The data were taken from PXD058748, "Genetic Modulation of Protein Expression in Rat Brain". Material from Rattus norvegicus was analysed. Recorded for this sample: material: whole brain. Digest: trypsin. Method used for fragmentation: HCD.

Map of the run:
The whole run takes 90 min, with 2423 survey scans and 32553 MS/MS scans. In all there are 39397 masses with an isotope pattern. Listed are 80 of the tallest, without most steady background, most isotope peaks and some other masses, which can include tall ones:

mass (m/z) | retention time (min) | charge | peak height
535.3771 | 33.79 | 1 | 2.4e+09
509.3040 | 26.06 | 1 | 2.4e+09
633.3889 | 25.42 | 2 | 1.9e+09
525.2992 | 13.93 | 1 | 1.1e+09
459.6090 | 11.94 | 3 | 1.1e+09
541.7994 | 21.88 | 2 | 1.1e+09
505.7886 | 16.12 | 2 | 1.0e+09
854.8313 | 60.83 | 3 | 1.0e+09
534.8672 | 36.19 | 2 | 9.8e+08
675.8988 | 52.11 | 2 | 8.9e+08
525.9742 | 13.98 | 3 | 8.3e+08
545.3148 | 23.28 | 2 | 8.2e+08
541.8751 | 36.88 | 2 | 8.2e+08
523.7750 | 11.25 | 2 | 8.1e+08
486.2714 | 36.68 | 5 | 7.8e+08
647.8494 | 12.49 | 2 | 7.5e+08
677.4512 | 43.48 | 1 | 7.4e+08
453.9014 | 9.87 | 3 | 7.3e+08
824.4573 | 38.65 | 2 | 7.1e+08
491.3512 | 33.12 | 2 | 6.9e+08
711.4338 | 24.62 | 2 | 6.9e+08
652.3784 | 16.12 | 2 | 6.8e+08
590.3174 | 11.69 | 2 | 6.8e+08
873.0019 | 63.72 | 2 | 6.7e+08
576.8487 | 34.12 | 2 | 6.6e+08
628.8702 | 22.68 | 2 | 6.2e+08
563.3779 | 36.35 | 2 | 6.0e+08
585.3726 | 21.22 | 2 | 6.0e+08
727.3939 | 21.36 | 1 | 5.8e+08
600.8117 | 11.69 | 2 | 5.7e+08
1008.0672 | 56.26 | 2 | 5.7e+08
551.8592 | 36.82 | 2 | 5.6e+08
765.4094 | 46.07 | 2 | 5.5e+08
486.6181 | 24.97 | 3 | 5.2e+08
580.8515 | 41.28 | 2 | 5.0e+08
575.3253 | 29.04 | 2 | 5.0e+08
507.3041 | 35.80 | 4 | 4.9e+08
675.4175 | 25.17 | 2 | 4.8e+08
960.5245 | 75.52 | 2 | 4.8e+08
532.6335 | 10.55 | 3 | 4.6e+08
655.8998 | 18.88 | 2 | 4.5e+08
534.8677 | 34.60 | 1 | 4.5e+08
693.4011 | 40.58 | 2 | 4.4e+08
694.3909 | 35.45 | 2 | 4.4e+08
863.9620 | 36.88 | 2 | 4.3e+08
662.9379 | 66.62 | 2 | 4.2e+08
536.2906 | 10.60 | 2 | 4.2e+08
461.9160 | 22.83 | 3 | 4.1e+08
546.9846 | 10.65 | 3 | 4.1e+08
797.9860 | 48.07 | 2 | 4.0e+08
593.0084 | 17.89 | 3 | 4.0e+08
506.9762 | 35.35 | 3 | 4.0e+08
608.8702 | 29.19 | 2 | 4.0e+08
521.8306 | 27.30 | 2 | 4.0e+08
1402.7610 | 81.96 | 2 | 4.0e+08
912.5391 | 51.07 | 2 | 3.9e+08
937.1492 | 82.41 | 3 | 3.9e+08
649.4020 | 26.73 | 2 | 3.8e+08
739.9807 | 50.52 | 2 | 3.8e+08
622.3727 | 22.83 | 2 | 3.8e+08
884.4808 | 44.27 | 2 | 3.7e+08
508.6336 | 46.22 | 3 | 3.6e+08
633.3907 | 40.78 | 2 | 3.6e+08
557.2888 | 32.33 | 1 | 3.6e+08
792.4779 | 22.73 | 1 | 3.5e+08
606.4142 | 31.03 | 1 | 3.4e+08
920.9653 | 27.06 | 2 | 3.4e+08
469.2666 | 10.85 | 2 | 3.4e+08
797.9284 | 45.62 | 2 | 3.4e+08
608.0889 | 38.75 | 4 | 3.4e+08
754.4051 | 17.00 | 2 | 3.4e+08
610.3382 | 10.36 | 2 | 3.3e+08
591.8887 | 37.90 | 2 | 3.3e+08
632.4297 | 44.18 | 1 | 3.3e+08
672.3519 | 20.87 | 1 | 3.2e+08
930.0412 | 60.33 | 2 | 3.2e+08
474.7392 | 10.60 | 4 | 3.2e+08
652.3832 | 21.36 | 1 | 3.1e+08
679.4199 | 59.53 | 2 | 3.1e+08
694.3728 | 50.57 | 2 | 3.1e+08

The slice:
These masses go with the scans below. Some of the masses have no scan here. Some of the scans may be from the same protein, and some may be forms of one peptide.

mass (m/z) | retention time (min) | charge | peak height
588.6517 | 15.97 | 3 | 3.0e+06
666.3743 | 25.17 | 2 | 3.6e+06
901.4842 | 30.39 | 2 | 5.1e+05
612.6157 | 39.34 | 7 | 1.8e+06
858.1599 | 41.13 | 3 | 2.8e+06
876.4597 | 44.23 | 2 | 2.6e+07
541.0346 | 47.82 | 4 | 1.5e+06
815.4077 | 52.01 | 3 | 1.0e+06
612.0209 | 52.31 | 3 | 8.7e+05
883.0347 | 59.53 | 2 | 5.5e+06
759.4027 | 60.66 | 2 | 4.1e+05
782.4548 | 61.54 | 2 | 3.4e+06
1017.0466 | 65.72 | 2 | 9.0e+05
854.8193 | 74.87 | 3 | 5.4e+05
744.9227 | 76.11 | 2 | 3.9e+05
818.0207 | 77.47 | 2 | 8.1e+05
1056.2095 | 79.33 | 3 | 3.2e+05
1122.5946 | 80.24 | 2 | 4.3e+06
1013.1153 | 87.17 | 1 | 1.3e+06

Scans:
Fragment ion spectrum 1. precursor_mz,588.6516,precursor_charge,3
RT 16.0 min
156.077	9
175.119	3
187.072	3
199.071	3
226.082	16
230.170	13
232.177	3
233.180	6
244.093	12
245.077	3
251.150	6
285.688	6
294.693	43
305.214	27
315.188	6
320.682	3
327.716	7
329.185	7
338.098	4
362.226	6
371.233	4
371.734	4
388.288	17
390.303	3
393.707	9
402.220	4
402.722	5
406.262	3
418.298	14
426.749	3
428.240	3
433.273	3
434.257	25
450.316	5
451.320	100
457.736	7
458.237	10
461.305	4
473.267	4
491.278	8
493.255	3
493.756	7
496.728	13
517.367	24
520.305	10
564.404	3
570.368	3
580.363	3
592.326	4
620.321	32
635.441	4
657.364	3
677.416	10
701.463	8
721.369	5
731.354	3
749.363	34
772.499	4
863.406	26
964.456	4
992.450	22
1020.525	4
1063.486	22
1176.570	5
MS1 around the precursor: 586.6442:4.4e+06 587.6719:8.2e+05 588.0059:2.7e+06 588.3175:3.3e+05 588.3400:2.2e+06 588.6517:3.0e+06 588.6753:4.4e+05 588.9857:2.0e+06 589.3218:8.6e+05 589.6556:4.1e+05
Sequence: (tmtpro)-EGEENEALHK(tmtpro) (99%)
Source protein: Ubiquitin carboxyl-terminal hydrolase 48 (Usp48, Q76LT8)
Fragment annotation: 187.072 = internal GE, 226.082 = internal EN-H2O, 244.093 = internal EN, 251.150 = internal LH, 294.693 = y2++, 305.214 = cleaved tag, 406.262 = a1, 434.257 = b1, 451.320 = y1, 473.267 = b2-H2O, 491.278 = b2, 570.368 = y2-H2O, 592.326 = a3, 620.321 = b3, 701.463 = y3, 721.369 = a4, 731.354 = b4-H2O, 749.363 = b4, 772.499 = y4, 863.406 = b5, 964.456 = a6, 992.450 = b6, 1063.486 = b7, 1176.570 = b8

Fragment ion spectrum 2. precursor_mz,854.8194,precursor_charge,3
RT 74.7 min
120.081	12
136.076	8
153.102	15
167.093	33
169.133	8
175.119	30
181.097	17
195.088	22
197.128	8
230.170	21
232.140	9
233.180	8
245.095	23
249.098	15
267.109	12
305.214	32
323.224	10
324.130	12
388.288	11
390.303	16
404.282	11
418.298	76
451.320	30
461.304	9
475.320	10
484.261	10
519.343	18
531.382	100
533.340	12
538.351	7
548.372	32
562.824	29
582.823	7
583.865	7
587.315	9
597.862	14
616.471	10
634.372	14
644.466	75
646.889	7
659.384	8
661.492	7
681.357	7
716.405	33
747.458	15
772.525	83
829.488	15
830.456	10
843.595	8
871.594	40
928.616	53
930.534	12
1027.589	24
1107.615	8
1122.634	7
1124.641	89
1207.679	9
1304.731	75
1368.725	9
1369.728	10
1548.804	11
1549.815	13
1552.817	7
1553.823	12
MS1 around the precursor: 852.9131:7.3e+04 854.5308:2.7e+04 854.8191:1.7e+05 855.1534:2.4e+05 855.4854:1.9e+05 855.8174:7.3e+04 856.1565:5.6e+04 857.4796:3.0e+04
Sequence: (tmtpro)-LLIQVGHEPM(ox)PPTLGTNVLGR (99%)
Source protein: Mitochondrial carrier homolog 1 (Mtch1, B0BN30)
Fragment annotation: 167.093 = internal GH-CO, 175.119 = y1, 195.088 = internal GH, 232.140 = y2, 245.095 = internal PM(ox), 249.098 = internal HE-H2O, 267.109 = internal HE, 305.214 = cleaved tag, 324.130 = internal GHE, 390.303 = a1, 418.298 = b1, 531.382 = b2, 533.340 = b7++, 562.824 = y11++, 597.862 = b8++, 616.471 = a3, 644.466 = b3, 659.384 = y6, 716.405 = y7, 772.525 = b4, 829.488 = y8, 843.595 = a5, 871.594 = b5, 928.616 = b6, 930.534 = y9, 1027.589 = y10, 1107.615 = y11-NH3, 1124.641 = y11, 1207.679 = y12-CH4SO, 1304.731 = y13-CH4SO, 1368.725 = y13, 1369.728 = y13 iso1

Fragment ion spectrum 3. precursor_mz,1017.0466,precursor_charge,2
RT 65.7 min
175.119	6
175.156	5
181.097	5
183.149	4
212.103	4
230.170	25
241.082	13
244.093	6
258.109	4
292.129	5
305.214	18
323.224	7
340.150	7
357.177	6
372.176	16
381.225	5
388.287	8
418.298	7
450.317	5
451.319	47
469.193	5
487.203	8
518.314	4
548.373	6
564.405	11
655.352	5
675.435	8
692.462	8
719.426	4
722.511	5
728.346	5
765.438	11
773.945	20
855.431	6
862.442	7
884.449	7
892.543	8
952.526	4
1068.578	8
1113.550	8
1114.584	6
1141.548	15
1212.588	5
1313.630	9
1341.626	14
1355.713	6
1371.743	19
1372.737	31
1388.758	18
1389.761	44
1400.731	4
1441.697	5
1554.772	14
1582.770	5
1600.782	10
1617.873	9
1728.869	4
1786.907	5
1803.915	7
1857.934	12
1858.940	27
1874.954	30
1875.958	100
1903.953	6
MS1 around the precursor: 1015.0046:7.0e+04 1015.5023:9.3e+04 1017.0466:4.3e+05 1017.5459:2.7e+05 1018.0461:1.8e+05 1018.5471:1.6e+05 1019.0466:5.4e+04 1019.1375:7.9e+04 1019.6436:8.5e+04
Sequence: (ac)-SELDQLRQEAEQLK(tmtpro) (99%)
Source protein: Guanine nucleotide-binding protein G(I)/G(S)/G(T) subunit beta-1 (Gnb1, P54311)
Fragment annotation: 241.082 = b2-H2O, 305.214 = cleaved tag, 357.177 = internal LDQ, 372.176 = b3, 451.319 = y1, 469.193 = b4-H2O, 487.203 = b4, 564.405 = y2, 675.435 = y3-NH3, 692.462 = y3, 728.346 = b6, 765.438 = y10-NH3++, 773.945 = y10++, 884.449 = b7, 892.543 = y5, 952.526 = y13++, 1113.550 = a9, 1141.548 = b9, 1212.588 = b10, 1313.630 = a11, 1341.626 = b11, 1554.772 = a13, 1582.770 = b13

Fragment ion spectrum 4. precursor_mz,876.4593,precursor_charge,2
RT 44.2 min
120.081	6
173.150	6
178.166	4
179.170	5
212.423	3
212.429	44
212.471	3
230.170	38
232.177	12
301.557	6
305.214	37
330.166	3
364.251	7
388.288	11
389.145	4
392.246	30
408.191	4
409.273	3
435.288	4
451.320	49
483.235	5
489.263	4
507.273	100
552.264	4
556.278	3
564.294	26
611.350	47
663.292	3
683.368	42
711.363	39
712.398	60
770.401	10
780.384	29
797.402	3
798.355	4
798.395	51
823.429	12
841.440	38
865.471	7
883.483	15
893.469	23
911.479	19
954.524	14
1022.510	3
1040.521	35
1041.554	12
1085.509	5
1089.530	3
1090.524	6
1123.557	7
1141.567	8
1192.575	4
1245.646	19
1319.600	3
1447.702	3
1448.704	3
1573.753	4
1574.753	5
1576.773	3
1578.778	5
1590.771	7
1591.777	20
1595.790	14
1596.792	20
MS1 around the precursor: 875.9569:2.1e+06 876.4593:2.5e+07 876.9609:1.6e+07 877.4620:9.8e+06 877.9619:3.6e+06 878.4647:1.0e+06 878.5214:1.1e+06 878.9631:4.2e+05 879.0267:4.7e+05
Sequence: (tmtpro)-SDGFSIETC(cam)K(tmtpro) (99%)
Source protein: Calpain-2 catalytic subunit (Capn2, Q07009)
Fragment annotation: 120.081 = imm. F, 305.214 = cleaved tag, 330.166 = internal SIE, 364.251 = a1, 392.246 = b1, 451.320 = y1, 489.263 = b2-H2O, 507.273 = b2, 564.294 = b3, 611.350 = y2, 683.368 = a4, 711.363 = b4, 712.398 = y3, 770.401 = a5, 780.384 = b5-H2O, 798.395 = b5, 823.429 = y4-H2O, 841.440 = y4, 883.483 = a6, 893.469 = b6-H2O, 911.479 = b6, 954.524 = y5, 1022.510 = b7-H2O, 1040.521 = b7, 1041.554 = y6, 1123.557 = b8-H2O, 1141.567 = b8, 1245.646 = y8

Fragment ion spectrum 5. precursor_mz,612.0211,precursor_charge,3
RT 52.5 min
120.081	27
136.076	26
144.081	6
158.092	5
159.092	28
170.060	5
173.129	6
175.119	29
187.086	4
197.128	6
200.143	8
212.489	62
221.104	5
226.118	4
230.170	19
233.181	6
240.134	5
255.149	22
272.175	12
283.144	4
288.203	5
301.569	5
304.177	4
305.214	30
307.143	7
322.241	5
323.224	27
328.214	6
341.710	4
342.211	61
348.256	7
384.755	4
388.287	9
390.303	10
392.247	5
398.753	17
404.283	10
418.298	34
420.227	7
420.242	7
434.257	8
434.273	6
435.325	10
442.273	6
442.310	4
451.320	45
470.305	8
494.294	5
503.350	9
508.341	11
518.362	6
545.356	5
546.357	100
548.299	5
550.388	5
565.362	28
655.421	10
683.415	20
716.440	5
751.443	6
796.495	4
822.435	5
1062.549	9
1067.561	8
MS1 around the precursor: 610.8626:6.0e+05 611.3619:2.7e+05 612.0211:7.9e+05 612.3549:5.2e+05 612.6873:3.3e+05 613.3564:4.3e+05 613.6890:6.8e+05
Sequence: (tmtpro)-LQHLAESWGGK(tmtpro) (99%)
Source protein: E3 ubiquitin-protein ligase HUWE1 (Huwe1, P51593)
Fragment annotation: 159.092 = imm. W, 305.214 = cleaved tag, 342.211 = b3++, 390.303 = a1, 398.753 = b4++, 418.298 = b1, 434.273 = b5++, 451.320 = y1, 508.341 = y2, 518.362 = a2, 546.357 = b2, 565.362 = y3, 655.421 = a3, 683.415 = b3, 751.443 = y4, 796.495 = b4

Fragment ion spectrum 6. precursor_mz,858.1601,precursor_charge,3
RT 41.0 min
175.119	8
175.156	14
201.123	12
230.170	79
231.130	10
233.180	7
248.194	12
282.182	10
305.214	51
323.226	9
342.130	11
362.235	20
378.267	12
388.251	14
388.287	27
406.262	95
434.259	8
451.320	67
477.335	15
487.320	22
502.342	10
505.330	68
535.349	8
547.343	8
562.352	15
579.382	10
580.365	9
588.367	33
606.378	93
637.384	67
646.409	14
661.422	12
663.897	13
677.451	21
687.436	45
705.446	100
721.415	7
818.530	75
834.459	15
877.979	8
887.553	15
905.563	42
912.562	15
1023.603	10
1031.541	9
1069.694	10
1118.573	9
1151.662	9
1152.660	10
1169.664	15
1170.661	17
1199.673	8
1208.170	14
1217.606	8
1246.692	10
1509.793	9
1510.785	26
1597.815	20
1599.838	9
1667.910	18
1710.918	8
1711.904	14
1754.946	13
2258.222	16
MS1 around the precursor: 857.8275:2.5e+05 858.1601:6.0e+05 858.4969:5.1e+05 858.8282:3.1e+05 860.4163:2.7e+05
Sequence: (tmtpro)-TVTVISPEDEQK(tmtpro)GEK(tmtpro) (99%)
Source protein: SBF1/SBF2 domain-containing protein (6430548M08Rikl, A6IZL7)
Fragment annotation: 201.123 = internal VT, 305.214 = cleaved tag, 342.130 = internal PED, 378.267 = a1, 406.262 = b1, 451.320 = y1, 477.335 = a2, 487.320 = b2-H2O, 505.330 = b2, 535.349 = y4++, 562.352 = y2-H2O, 580.365 = y2, 588.367 = b3-H2O, 606.378 = b3, 637.384 = y3, 663.897 = y6++, 677.451 = a4, 687.436 = b4-H2O, 705.446 = b4, 721.415 = y7++, 818.530 = b5, 834.459 = y9++, 877.979 = y10++, 887.553 = b6-H2O, 905.563 = b6, 1069.694 = y4, 1246.692 = b9, 1667.910 = y9, 1754.946 = y10

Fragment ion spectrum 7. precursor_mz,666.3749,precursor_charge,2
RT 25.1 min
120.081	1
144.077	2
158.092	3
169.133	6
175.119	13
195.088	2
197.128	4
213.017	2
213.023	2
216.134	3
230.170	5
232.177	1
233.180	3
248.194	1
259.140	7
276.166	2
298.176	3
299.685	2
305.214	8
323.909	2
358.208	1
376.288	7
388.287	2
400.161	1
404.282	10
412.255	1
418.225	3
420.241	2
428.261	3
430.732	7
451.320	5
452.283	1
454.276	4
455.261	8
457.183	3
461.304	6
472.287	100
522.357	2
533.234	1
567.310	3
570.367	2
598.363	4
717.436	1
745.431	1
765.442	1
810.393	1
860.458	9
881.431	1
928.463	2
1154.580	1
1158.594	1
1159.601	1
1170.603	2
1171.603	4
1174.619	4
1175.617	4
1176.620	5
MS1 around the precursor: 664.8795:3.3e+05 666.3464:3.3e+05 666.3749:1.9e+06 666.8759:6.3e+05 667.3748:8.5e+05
Sequence: (tmtpro)-VGHFDPVTR (99%)
Source protein: E3 ubiquitin-protein ligase CHIP (Stub1, A6HD62)
Fragment annotation: 120.081 = imm. F, 158.092 = y1-NH3, 169.133 = internal PV-CO, 175.119 = y1, 195.088 = internal GH, 197.128 = internal PV, 259.140 = y2-NH3, 276.166 = y2, 298.176 = internal PVT, 305.214 = cleaved tag, 358.208 = y3-NH3, 376.288 = a1, 400.161 = internal HFD, 404.282 = b1, 430.732 = b5++, 454.276 = y4-H2O, 455.261 = y4-NH3, 457.183 = internal GHFD, 461.304 = b2, 472.287 = y4, 570.367 = a3, 598.363 = b3, 717.436 = a4, 745.431 = b4, 860.458 = b5, 928.463 = y8

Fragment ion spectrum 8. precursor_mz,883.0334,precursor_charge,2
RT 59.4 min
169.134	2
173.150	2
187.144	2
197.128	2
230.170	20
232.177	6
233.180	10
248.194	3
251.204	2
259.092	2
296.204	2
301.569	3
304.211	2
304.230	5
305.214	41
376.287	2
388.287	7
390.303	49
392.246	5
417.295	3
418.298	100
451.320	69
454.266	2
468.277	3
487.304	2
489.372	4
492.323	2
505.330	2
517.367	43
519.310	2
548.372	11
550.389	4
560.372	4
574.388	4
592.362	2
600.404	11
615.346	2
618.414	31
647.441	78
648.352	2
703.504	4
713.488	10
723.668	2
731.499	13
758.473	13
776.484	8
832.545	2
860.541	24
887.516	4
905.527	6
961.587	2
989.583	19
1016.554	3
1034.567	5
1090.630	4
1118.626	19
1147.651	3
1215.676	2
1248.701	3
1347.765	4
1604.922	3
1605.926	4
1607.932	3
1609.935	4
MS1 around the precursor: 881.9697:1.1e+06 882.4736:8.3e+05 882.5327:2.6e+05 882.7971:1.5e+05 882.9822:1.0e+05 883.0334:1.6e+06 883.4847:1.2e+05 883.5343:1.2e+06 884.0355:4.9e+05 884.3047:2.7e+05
Sequence: (tmtpro)-IVTLEEEPVK(tmtpro) (99%)
Source protein: Dual E2 ubiquitin-conjugating enzyme/E3 ubiquitin-protein ligase BIRC6 (Birc6, A0A0G2JZ53)
Fragment annotation: 169.134 = internal PV-CO, 197.128 = internal PV, 259.092 = internal EE, 305.214 = cleaved tag, 390.303 = a1, 418.298 = b1, 451.320 = y1, 489.372 = a2, 517.367 = b2, 550.389 = y2, 600.404 = b3-H2O, 618.414 = b3, 647.441 = y3, 703.504 = a4, 713.488 = b4-H2O, 731.499 = b4, 758.473 = y4-H2O, 776.484 = y4, 832.545 = a5, 860.541 = b5, 887.516 = y5-H2O, 905.527 = y5, 961.587 = a6, 989.583 = b6, 1016.554 = y6-H2O, 1034.567 = y6, 1090.630 = a7, 1118.626 = b7, 1147.651 = y7, 1215.676 = b8, 1248.701 = y8, 1347.765 = y9

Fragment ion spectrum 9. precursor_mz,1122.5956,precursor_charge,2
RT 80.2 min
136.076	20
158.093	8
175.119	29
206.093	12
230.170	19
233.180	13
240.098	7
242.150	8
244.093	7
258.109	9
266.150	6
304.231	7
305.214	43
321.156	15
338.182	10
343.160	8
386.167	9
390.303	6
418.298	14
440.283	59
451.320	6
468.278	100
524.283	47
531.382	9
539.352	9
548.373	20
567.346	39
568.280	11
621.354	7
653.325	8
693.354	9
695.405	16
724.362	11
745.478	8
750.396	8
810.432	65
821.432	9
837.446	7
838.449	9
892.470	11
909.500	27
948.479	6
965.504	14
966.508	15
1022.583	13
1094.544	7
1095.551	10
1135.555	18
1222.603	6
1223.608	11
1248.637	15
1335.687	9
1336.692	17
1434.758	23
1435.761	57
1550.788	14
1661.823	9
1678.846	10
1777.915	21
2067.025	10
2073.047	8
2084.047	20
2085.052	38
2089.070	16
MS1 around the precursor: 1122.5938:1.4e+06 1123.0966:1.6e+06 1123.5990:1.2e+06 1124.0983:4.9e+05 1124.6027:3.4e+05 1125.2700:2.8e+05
Sequence: (tmtpro)-YVQDVLQEQLAESVYR (99%)
Source protein: Nitric oxide synthase 1 (Nos1, P29476)
Fragment annotation: 136.076 = imm. Y, 158.093 = y1-NH3, 175.119 = y1, 240.098 = internal QE-H2O, 242.150 = internal LQ, 244.093 = internal QD, 258.109 = internal QE, 305.214 = cleaved tag, 321.156 = y2-NH3, 338.182 = y2, 343.160 = internal VQD, 386.167 = internal QEQ, 440.283 = a1, 468.278 = b1, 524.283 = y4, 539.352 = a2, 567.346 = b2, 653.325 = y5, 695.405 = b3, 724.362 = y6, 810.432 = b4, 837.446 = y7, 892.470 = b5-NH3, 909.500 = b5, 948.479 = y8-NH3, 965.504 = y8, 966.508 = y8 iso1, 1022.583 = b6, 1094.544 = y9, 1095.551 = y9 iso1, 1222.603 = y10, 1335.687 = y11, 1434.758 = y12

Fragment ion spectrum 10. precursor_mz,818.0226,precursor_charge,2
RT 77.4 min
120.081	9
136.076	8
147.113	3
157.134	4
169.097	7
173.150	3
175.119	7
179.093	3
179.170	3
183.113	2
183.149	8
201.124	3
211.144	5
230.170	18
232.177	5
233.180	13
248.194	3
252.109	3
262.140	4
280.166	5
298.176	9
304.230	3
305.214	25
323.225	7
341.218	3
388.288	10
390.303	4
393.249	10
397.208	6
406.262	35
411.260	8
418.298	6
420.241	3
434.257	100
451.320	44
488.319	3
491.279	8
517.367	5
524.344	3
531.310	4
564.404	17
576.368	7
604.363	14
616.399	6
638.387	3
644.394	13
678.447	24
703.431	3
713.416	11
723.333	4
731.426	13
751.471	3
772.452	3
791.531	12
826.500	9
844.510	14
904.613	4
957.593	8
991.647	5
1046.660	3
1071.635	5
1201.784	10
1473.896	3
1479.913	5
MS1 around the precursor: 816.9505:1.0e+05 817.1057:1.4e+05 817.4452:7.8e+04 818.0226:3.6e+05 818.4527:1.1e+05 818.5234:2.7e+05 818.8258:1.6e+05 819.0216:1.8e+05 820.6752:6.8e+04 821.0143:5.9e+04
Sequence: (tmtpro)-EPLSLINLK(tmtpro) (99%)
Source protein: Serine/threonine-protein phosphatase PGAM5, mitochondrial (Pgam5, Q562B5)
Fragment annotation: 183.113 = internal LS-H2O, 183.149 = internal PL-CO, 201.124 = internal LS, 211.144 = internal PL, 280.166 = internal PLS-H2O, 298.176 = internal PLS, 305.214 = cleaved tag, 341.218 = internal LIN, 406.262 = a1, 411.260 = internal PLSL, 434.257 = b1, 451.320 = y1, 524.344 = internal PLSLI, 531.310 = b2, 564.404 = y2, 616.399 = a3, 638.387 = internal PLSLIN, 644.394 = b3, 678.447 = y3, 703.431 = a4, 713.416 = b4-H2O, 731.426 = b4, 791.531 = y4, 826.500 = b5-H2O, 844.510 = b5, 904.613 = y5, 957.593 = b6, 991.647 = y6, 1071.635 = b7, 1201.784 = y8

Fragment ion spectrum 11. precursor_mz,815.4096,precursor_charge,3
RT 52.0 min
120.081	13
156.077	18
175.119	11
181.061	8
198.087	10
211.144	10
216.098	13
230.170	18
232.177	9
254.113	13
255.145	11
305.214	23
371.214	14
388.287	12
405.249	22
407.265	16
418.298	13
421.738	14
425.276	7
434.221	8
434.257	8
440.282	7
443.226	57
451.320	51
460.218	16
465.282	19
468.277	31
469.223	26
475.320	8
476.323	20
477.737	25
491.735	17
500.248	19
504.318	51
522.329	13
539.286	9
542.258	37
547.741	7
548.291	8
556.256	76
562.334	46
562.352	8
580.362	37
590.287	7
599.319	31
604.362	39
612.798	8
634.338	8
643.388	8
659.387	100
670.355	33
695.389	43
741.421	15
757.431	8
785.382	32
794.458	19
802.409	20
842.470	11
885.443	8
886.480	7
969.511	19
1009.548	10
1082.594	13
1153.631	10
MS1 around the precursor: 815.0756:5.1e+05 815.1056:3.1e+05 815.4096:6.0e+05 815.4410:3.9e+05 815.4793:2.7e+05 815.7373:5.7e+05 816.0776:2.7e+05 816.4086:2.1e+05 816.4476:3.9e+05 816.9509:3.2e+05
Sequence: (tmtpro)-YMADM(ox)NELFSQVDEK(tmtpro) (90%)
Source protein: E3 ubiquitin-protein ligase CHIP (Stub1, A6HD62)
Fragment annotation: 120.081 = imm. F, 305.214 = cleaved tag, 440.282 = a1, 451.320 = y1, 468.277 = b1, 562.352 = y2-H2O, 580.362 = y2, 599.319 = b2, 670.355 = b3, 695.389 = y3, 785.382 = b4, 794.458 = y4, 1009.548 = y6

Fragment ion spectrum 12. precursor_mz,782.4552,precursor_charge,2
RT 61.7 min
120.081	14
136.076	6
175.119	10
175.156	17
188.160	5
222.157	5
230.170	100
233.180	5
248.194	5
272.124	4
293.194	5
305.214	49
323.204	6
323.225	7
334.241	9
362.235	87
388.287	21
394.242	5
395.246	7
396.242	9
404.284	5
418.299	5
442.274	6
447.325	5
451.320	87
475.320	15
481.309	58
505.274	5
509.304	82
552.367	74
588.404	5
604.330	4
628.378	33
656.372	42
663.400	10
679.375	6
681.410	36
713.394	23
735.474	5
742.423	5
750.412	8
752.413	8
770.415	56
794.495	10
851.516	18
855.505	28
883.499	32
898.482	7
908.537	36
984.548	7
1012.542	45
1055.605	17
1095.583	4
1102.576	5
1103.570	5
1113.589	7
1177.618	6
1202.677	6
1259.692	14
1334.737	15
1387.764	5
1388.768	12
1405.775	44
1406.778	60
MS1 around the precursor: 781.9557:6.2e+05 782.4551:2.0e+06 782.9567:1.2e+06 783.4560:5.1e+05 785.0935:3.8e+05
Sequence: (tmtpro)-GFFGGLETK(tmtpro) (99%)
Source protein: SBF1/SBF2 domain-containing protein (6430548M08Rikl, A6IZL7)
Fragment annotation: 120.081 = imm. F, 305.214 = cleaved tag, 334.241 = a1, 362.235 = b1, 451.320 = y1, 481.309 = a2, 509.304 = b2, 552.367 = y2, 628.378 = a3, 656.372 = b3, 663.400 = y3-H2O, 681.410 = y3, 713.394 = b4, 742.423 = a5, 770.415 = b5, 794.495 = y4, 851.516 = y5, 855.505 = a6, 883.499 = b6, 908.537 = y6, 984.548 = a7, 1012.542 = b7, 1055.605 = y7, 1095.583 = b8-H2O, 1113.589 = b8, 1202.677 = y8

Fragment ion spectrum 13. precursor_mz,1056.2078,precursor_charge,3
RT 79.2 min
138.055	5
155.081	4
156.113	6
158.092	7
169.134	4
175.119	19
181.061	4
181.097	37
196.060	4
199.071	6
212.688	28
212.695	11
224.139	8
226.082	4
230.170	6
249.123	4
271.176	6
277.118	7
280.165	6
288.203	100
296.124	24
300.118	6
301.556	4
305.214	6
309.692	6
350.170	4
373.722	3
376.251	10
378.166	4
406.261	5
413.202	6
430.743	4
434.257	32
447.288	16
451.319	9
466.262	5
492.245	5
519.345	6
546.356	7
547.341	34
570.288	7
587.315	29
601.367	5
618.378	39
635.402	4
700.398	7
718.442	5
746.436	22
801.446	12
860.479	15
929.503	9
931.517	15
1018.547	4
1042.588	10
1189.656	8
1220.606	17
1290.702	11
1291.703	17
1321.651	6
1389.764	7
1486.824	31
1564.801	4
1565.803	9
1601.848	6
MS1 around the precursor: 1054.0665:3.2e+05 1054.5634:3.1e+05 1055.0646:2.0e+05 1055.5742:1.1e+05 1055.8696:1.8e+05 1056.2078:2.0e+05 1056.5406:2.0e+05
Sequence: (tmtpro)-ELAQNASSDTPM(ox)DPVTFIQTLPSDLR (90%)
Source protein: E3 ubiquitin-protein ligase HUWE1 (Huwe1, P51593)
Fragment annotation: 158.092 = y1-NH3, 175.119 = y1, 249.123 = internal TF, 271.176 = y2-NH3, 288.203 = y2, 300.118 = internal PSD, 305.214 = cleaved tag, 406.261 = a1, 413.202 = internal DPVT, 434.257 = b1, 519.345 = a2, 547.341 = b2, 570.288 = y5-NH3, 587.315 = y5, 618.378 = b3, 700.398 = y6, 718.442 = a4, 746.436 = b4, 801.446 = y7, 860.479 = b5, 929.503 = y8, 931.517 = b6, 1018.547 = b7, 1042.588 = y9, 1189.656 = y10, 1220.606 = b9, 1290.702 = y11, 1291.703 = y11 iso1, 1321.651 = b10, 1389.764 = y12, 1486.824 = y13, 1601.848 = y14

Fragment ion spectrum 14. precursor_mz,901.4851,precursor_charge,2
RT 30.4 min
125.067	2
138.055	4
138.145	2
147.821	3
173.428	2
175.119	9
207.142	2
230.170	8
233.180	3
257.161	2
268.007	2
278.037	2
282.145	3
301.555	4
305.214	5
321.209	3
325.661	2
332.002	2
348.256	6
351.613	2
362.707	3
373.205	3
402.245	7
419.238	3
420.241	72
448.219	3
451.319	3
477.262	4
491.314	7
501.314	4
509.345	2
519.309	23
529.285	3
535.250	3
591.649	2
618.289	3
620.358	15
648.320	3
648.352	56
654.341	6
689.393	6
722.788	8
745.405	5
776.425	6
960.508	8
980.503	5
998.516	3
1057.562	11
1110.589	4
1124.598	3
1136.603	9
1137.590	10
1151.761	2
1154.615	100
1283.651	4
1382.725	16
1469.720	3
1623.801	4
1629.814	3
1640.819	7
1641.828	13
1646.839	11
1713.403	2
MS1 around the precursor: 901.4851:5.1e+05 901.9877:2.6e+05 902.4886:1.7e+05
Sequence: (tmtpro)-DVEPPPSSSTVGAVR (99%)
Source protein: PH domain leucine-rich repeat protein phosphatase 1 (Phlpp1, Q9WTR8)
Fragment annotation: 175.119 = y1, 257.161 = y2-NH3, 282.145 = internal PPS, 305.214 = cleaved tag, 402.245 = y4, 420.241 = b1, 491.314 = a2, 501.314 = y5, 519.309 = b2, 529.285 = y11++, 620.358 = a3, 648.352 = b3, 689.393 = y7, 745.405 = b4, 776.425 = y8, 960.508 = y10, 1057.562 = y11, 1136.603 = y12-H2O, 1137.590 = y12-NH3, 1154.615 = y12, 1283.651 = y13, 1382.725 = y14

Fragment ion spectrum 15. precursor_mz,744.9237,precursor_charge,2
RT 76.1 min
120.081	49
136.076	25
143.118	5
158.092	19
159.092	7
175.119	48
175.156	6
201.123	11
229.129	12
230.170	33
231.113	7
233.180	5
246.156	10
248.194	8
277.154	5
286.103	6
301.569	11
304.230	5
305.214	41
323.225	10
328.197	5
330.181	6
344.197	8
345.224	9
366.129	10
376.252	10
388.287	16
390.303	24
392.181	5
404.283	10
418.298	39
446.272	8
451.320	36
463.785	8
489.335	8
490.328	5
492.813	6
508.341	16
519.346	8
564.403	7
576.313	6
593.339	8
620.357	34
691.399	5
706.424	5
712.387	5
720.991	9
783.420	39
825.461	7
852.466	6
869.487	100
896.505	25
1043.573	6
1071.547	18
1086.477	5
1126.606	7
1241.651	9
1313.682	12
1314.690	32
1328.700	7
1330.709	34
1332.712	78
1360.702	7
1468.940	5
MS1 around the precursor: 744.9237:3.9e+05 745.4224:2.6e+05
Sequence: (tmtpro)-LSDYLFTVAR (99%)
Source protein: Metabolism of cobalamin associated B (Mmab, A0ABK0L5G5)
Fragment annotation: 120.081 = imm. F, 136.076 = imm. Y, 158.092 = y1-NH3, 175.119 = y1, 201.123 = internal TV, 229.129 = y2-NH3, 246.156 = y2, 277.154 = internal YL, 305.214 = cleaved tag, 328.197 = y3-NH3, 345.224 = y3, 366.129 = internal SDY, 390.303 = a1, 392.181 = internal DYL, 418.298 = b1, 446.272 = y4, 576.313 = y5-NH3, 593.339 = y5, 620.357 = b3, 706.424 = y6, 783.420 = b4, 852.466 = y7-NH3, 869.487 = y7, 896.505 = b5, 1043.573 = b6, 1071.547 = y9, 1126.606 = b7-H2O

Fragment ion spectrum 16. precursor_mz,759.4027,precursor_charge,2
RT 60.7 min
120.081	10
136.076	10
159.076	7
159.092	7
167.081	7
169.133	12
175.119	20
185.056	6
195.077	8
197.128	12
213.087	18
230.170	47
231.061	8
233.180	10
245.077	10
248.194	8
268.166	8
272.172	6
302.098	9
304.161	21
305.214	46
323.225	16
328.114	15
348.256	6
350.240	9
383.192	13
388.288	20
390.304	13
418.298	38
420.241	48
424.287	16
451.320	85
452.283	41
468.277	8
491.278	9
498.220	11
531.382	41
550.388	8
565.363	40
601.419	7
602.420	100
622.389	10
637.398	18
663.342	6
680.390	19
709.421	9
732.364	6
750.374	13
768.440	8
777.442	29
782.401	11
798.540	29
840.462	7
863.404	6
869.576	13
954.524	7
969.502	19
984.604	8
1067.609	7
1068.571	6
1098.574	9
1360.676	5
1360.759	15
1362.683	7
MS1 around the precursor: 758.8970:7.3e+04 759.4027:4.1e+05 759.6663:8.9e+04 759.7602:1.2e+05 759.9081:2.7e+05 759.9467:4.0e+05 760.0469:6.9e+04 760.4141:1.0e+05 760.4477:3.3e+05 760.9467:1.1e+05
Sequence: (tmtpro)-DWGSMWK(tmtpro) (90%)
Source protein: Dedicator of cytokinesis protein 4 (Dock4, A0A8I5ZNR8)
Fragment annotation: 159.092 = imm. W, 305.214 = cleaved tag, 420.241 = b1, 451.320 = y1, 637.398 = y2, 663.342 = b3, 732.364 = b4-H2O, 750.374 = b4, 768.440 = y3, 863.404 = b5-H2O, 1098.574 = y6

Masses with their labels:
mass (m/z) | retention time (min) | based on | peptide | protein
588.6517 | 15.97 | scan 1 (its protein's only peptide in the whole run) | (tmtpro)-EGEENEALHK(tmtpro) | Usp48 (rests on one peptide)
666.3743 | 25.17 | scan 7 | (tmtpro)-VGHFDPVTR | Stub1
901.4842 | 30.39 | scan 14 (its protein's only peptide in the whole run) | (tmtpro)-DVEPPPSSSTVGAVR | Phlpp1 (rests on one peptide)
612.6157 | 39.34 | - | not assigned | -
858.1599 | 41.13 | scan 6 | (tmtpro)-TVTVISPEDEQK(tmtpro)GEK(tmtpro) | SBF1/SBF2 domain-containing protein (A6IZL7)
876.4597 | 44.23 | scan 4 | (tmtpro)-SDGFSIETC(cam)K(tmtpro) | Capn2
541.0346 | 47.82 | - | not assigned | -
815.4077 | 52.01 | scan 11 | (tmtpro)-YMADM(ox)NELFSQVDEK(tmtpro) | Stub1
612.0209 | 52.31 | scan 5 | (tmtpro)-LQHLAESWGGK(tmtpro) | Huwe1
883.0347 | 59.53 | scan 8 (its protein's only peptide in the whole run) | (tmtpro)-IVTLEEEPVK(tmtpro) | Birc6 (rests on one peptide)
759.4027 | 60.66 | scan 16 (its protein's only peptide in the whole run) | (tmtpro)-DWGSMWK(tmtpro) | Dock4 (rests on one peptide)
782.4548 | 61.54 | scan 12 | (tmtpro)-GFFGGLETK(tmtpro) | SBF1/SBF2 domain-containing protein (A6IZL7)
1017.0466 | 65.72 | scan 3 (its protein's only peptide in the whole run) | (ac)-SELDQLRQEAEQLK(tmtpro) | Gnb1 (rests on one peptide)
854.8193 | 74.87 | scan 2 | (tmtpro)-LLIQVGHEPM(ox)PPTLGTNVLGR | Mtch1
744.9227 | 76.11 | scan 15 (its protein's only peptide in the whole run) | (tmtpro)-LSDYLFTVAR | Mmab (rests on one peptide)
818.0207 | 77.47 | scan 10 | (tmtpro)-EPLSLINLK(tmtpro) | Pgam5
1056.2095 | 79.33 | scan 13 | (tmtpro)-ELAQNASSDTPM(ox)DPVTFIQTLPSDLR | Huwe1
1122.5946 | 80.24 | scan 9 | (tmtpro)-YVQDVLQEQLAESVYR | Nos1
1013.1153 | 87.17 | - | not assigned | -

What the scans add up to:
- Scans 5 and 13: 2 peptides of E3 ubiquitin-protein ligase HUWE1 (Huwe1, P51593). These scans cover residues 163-173 and 3122-3147 of its 4454 residues.
- Scans 6 and 12: 2 peptides of SBF1/SBF2 domain-containing protein (6430548M08Rikl, A6IZL7). These scans cover residues 239-247 and 270-284 of its 407 residues.
- Scans 7 and 11: 2 peptides of E3 ubiquitin-protein ligase CHIP (Stub1, A6HD62). These scans cover residues 208-222 and 265-273 of its 304 residues.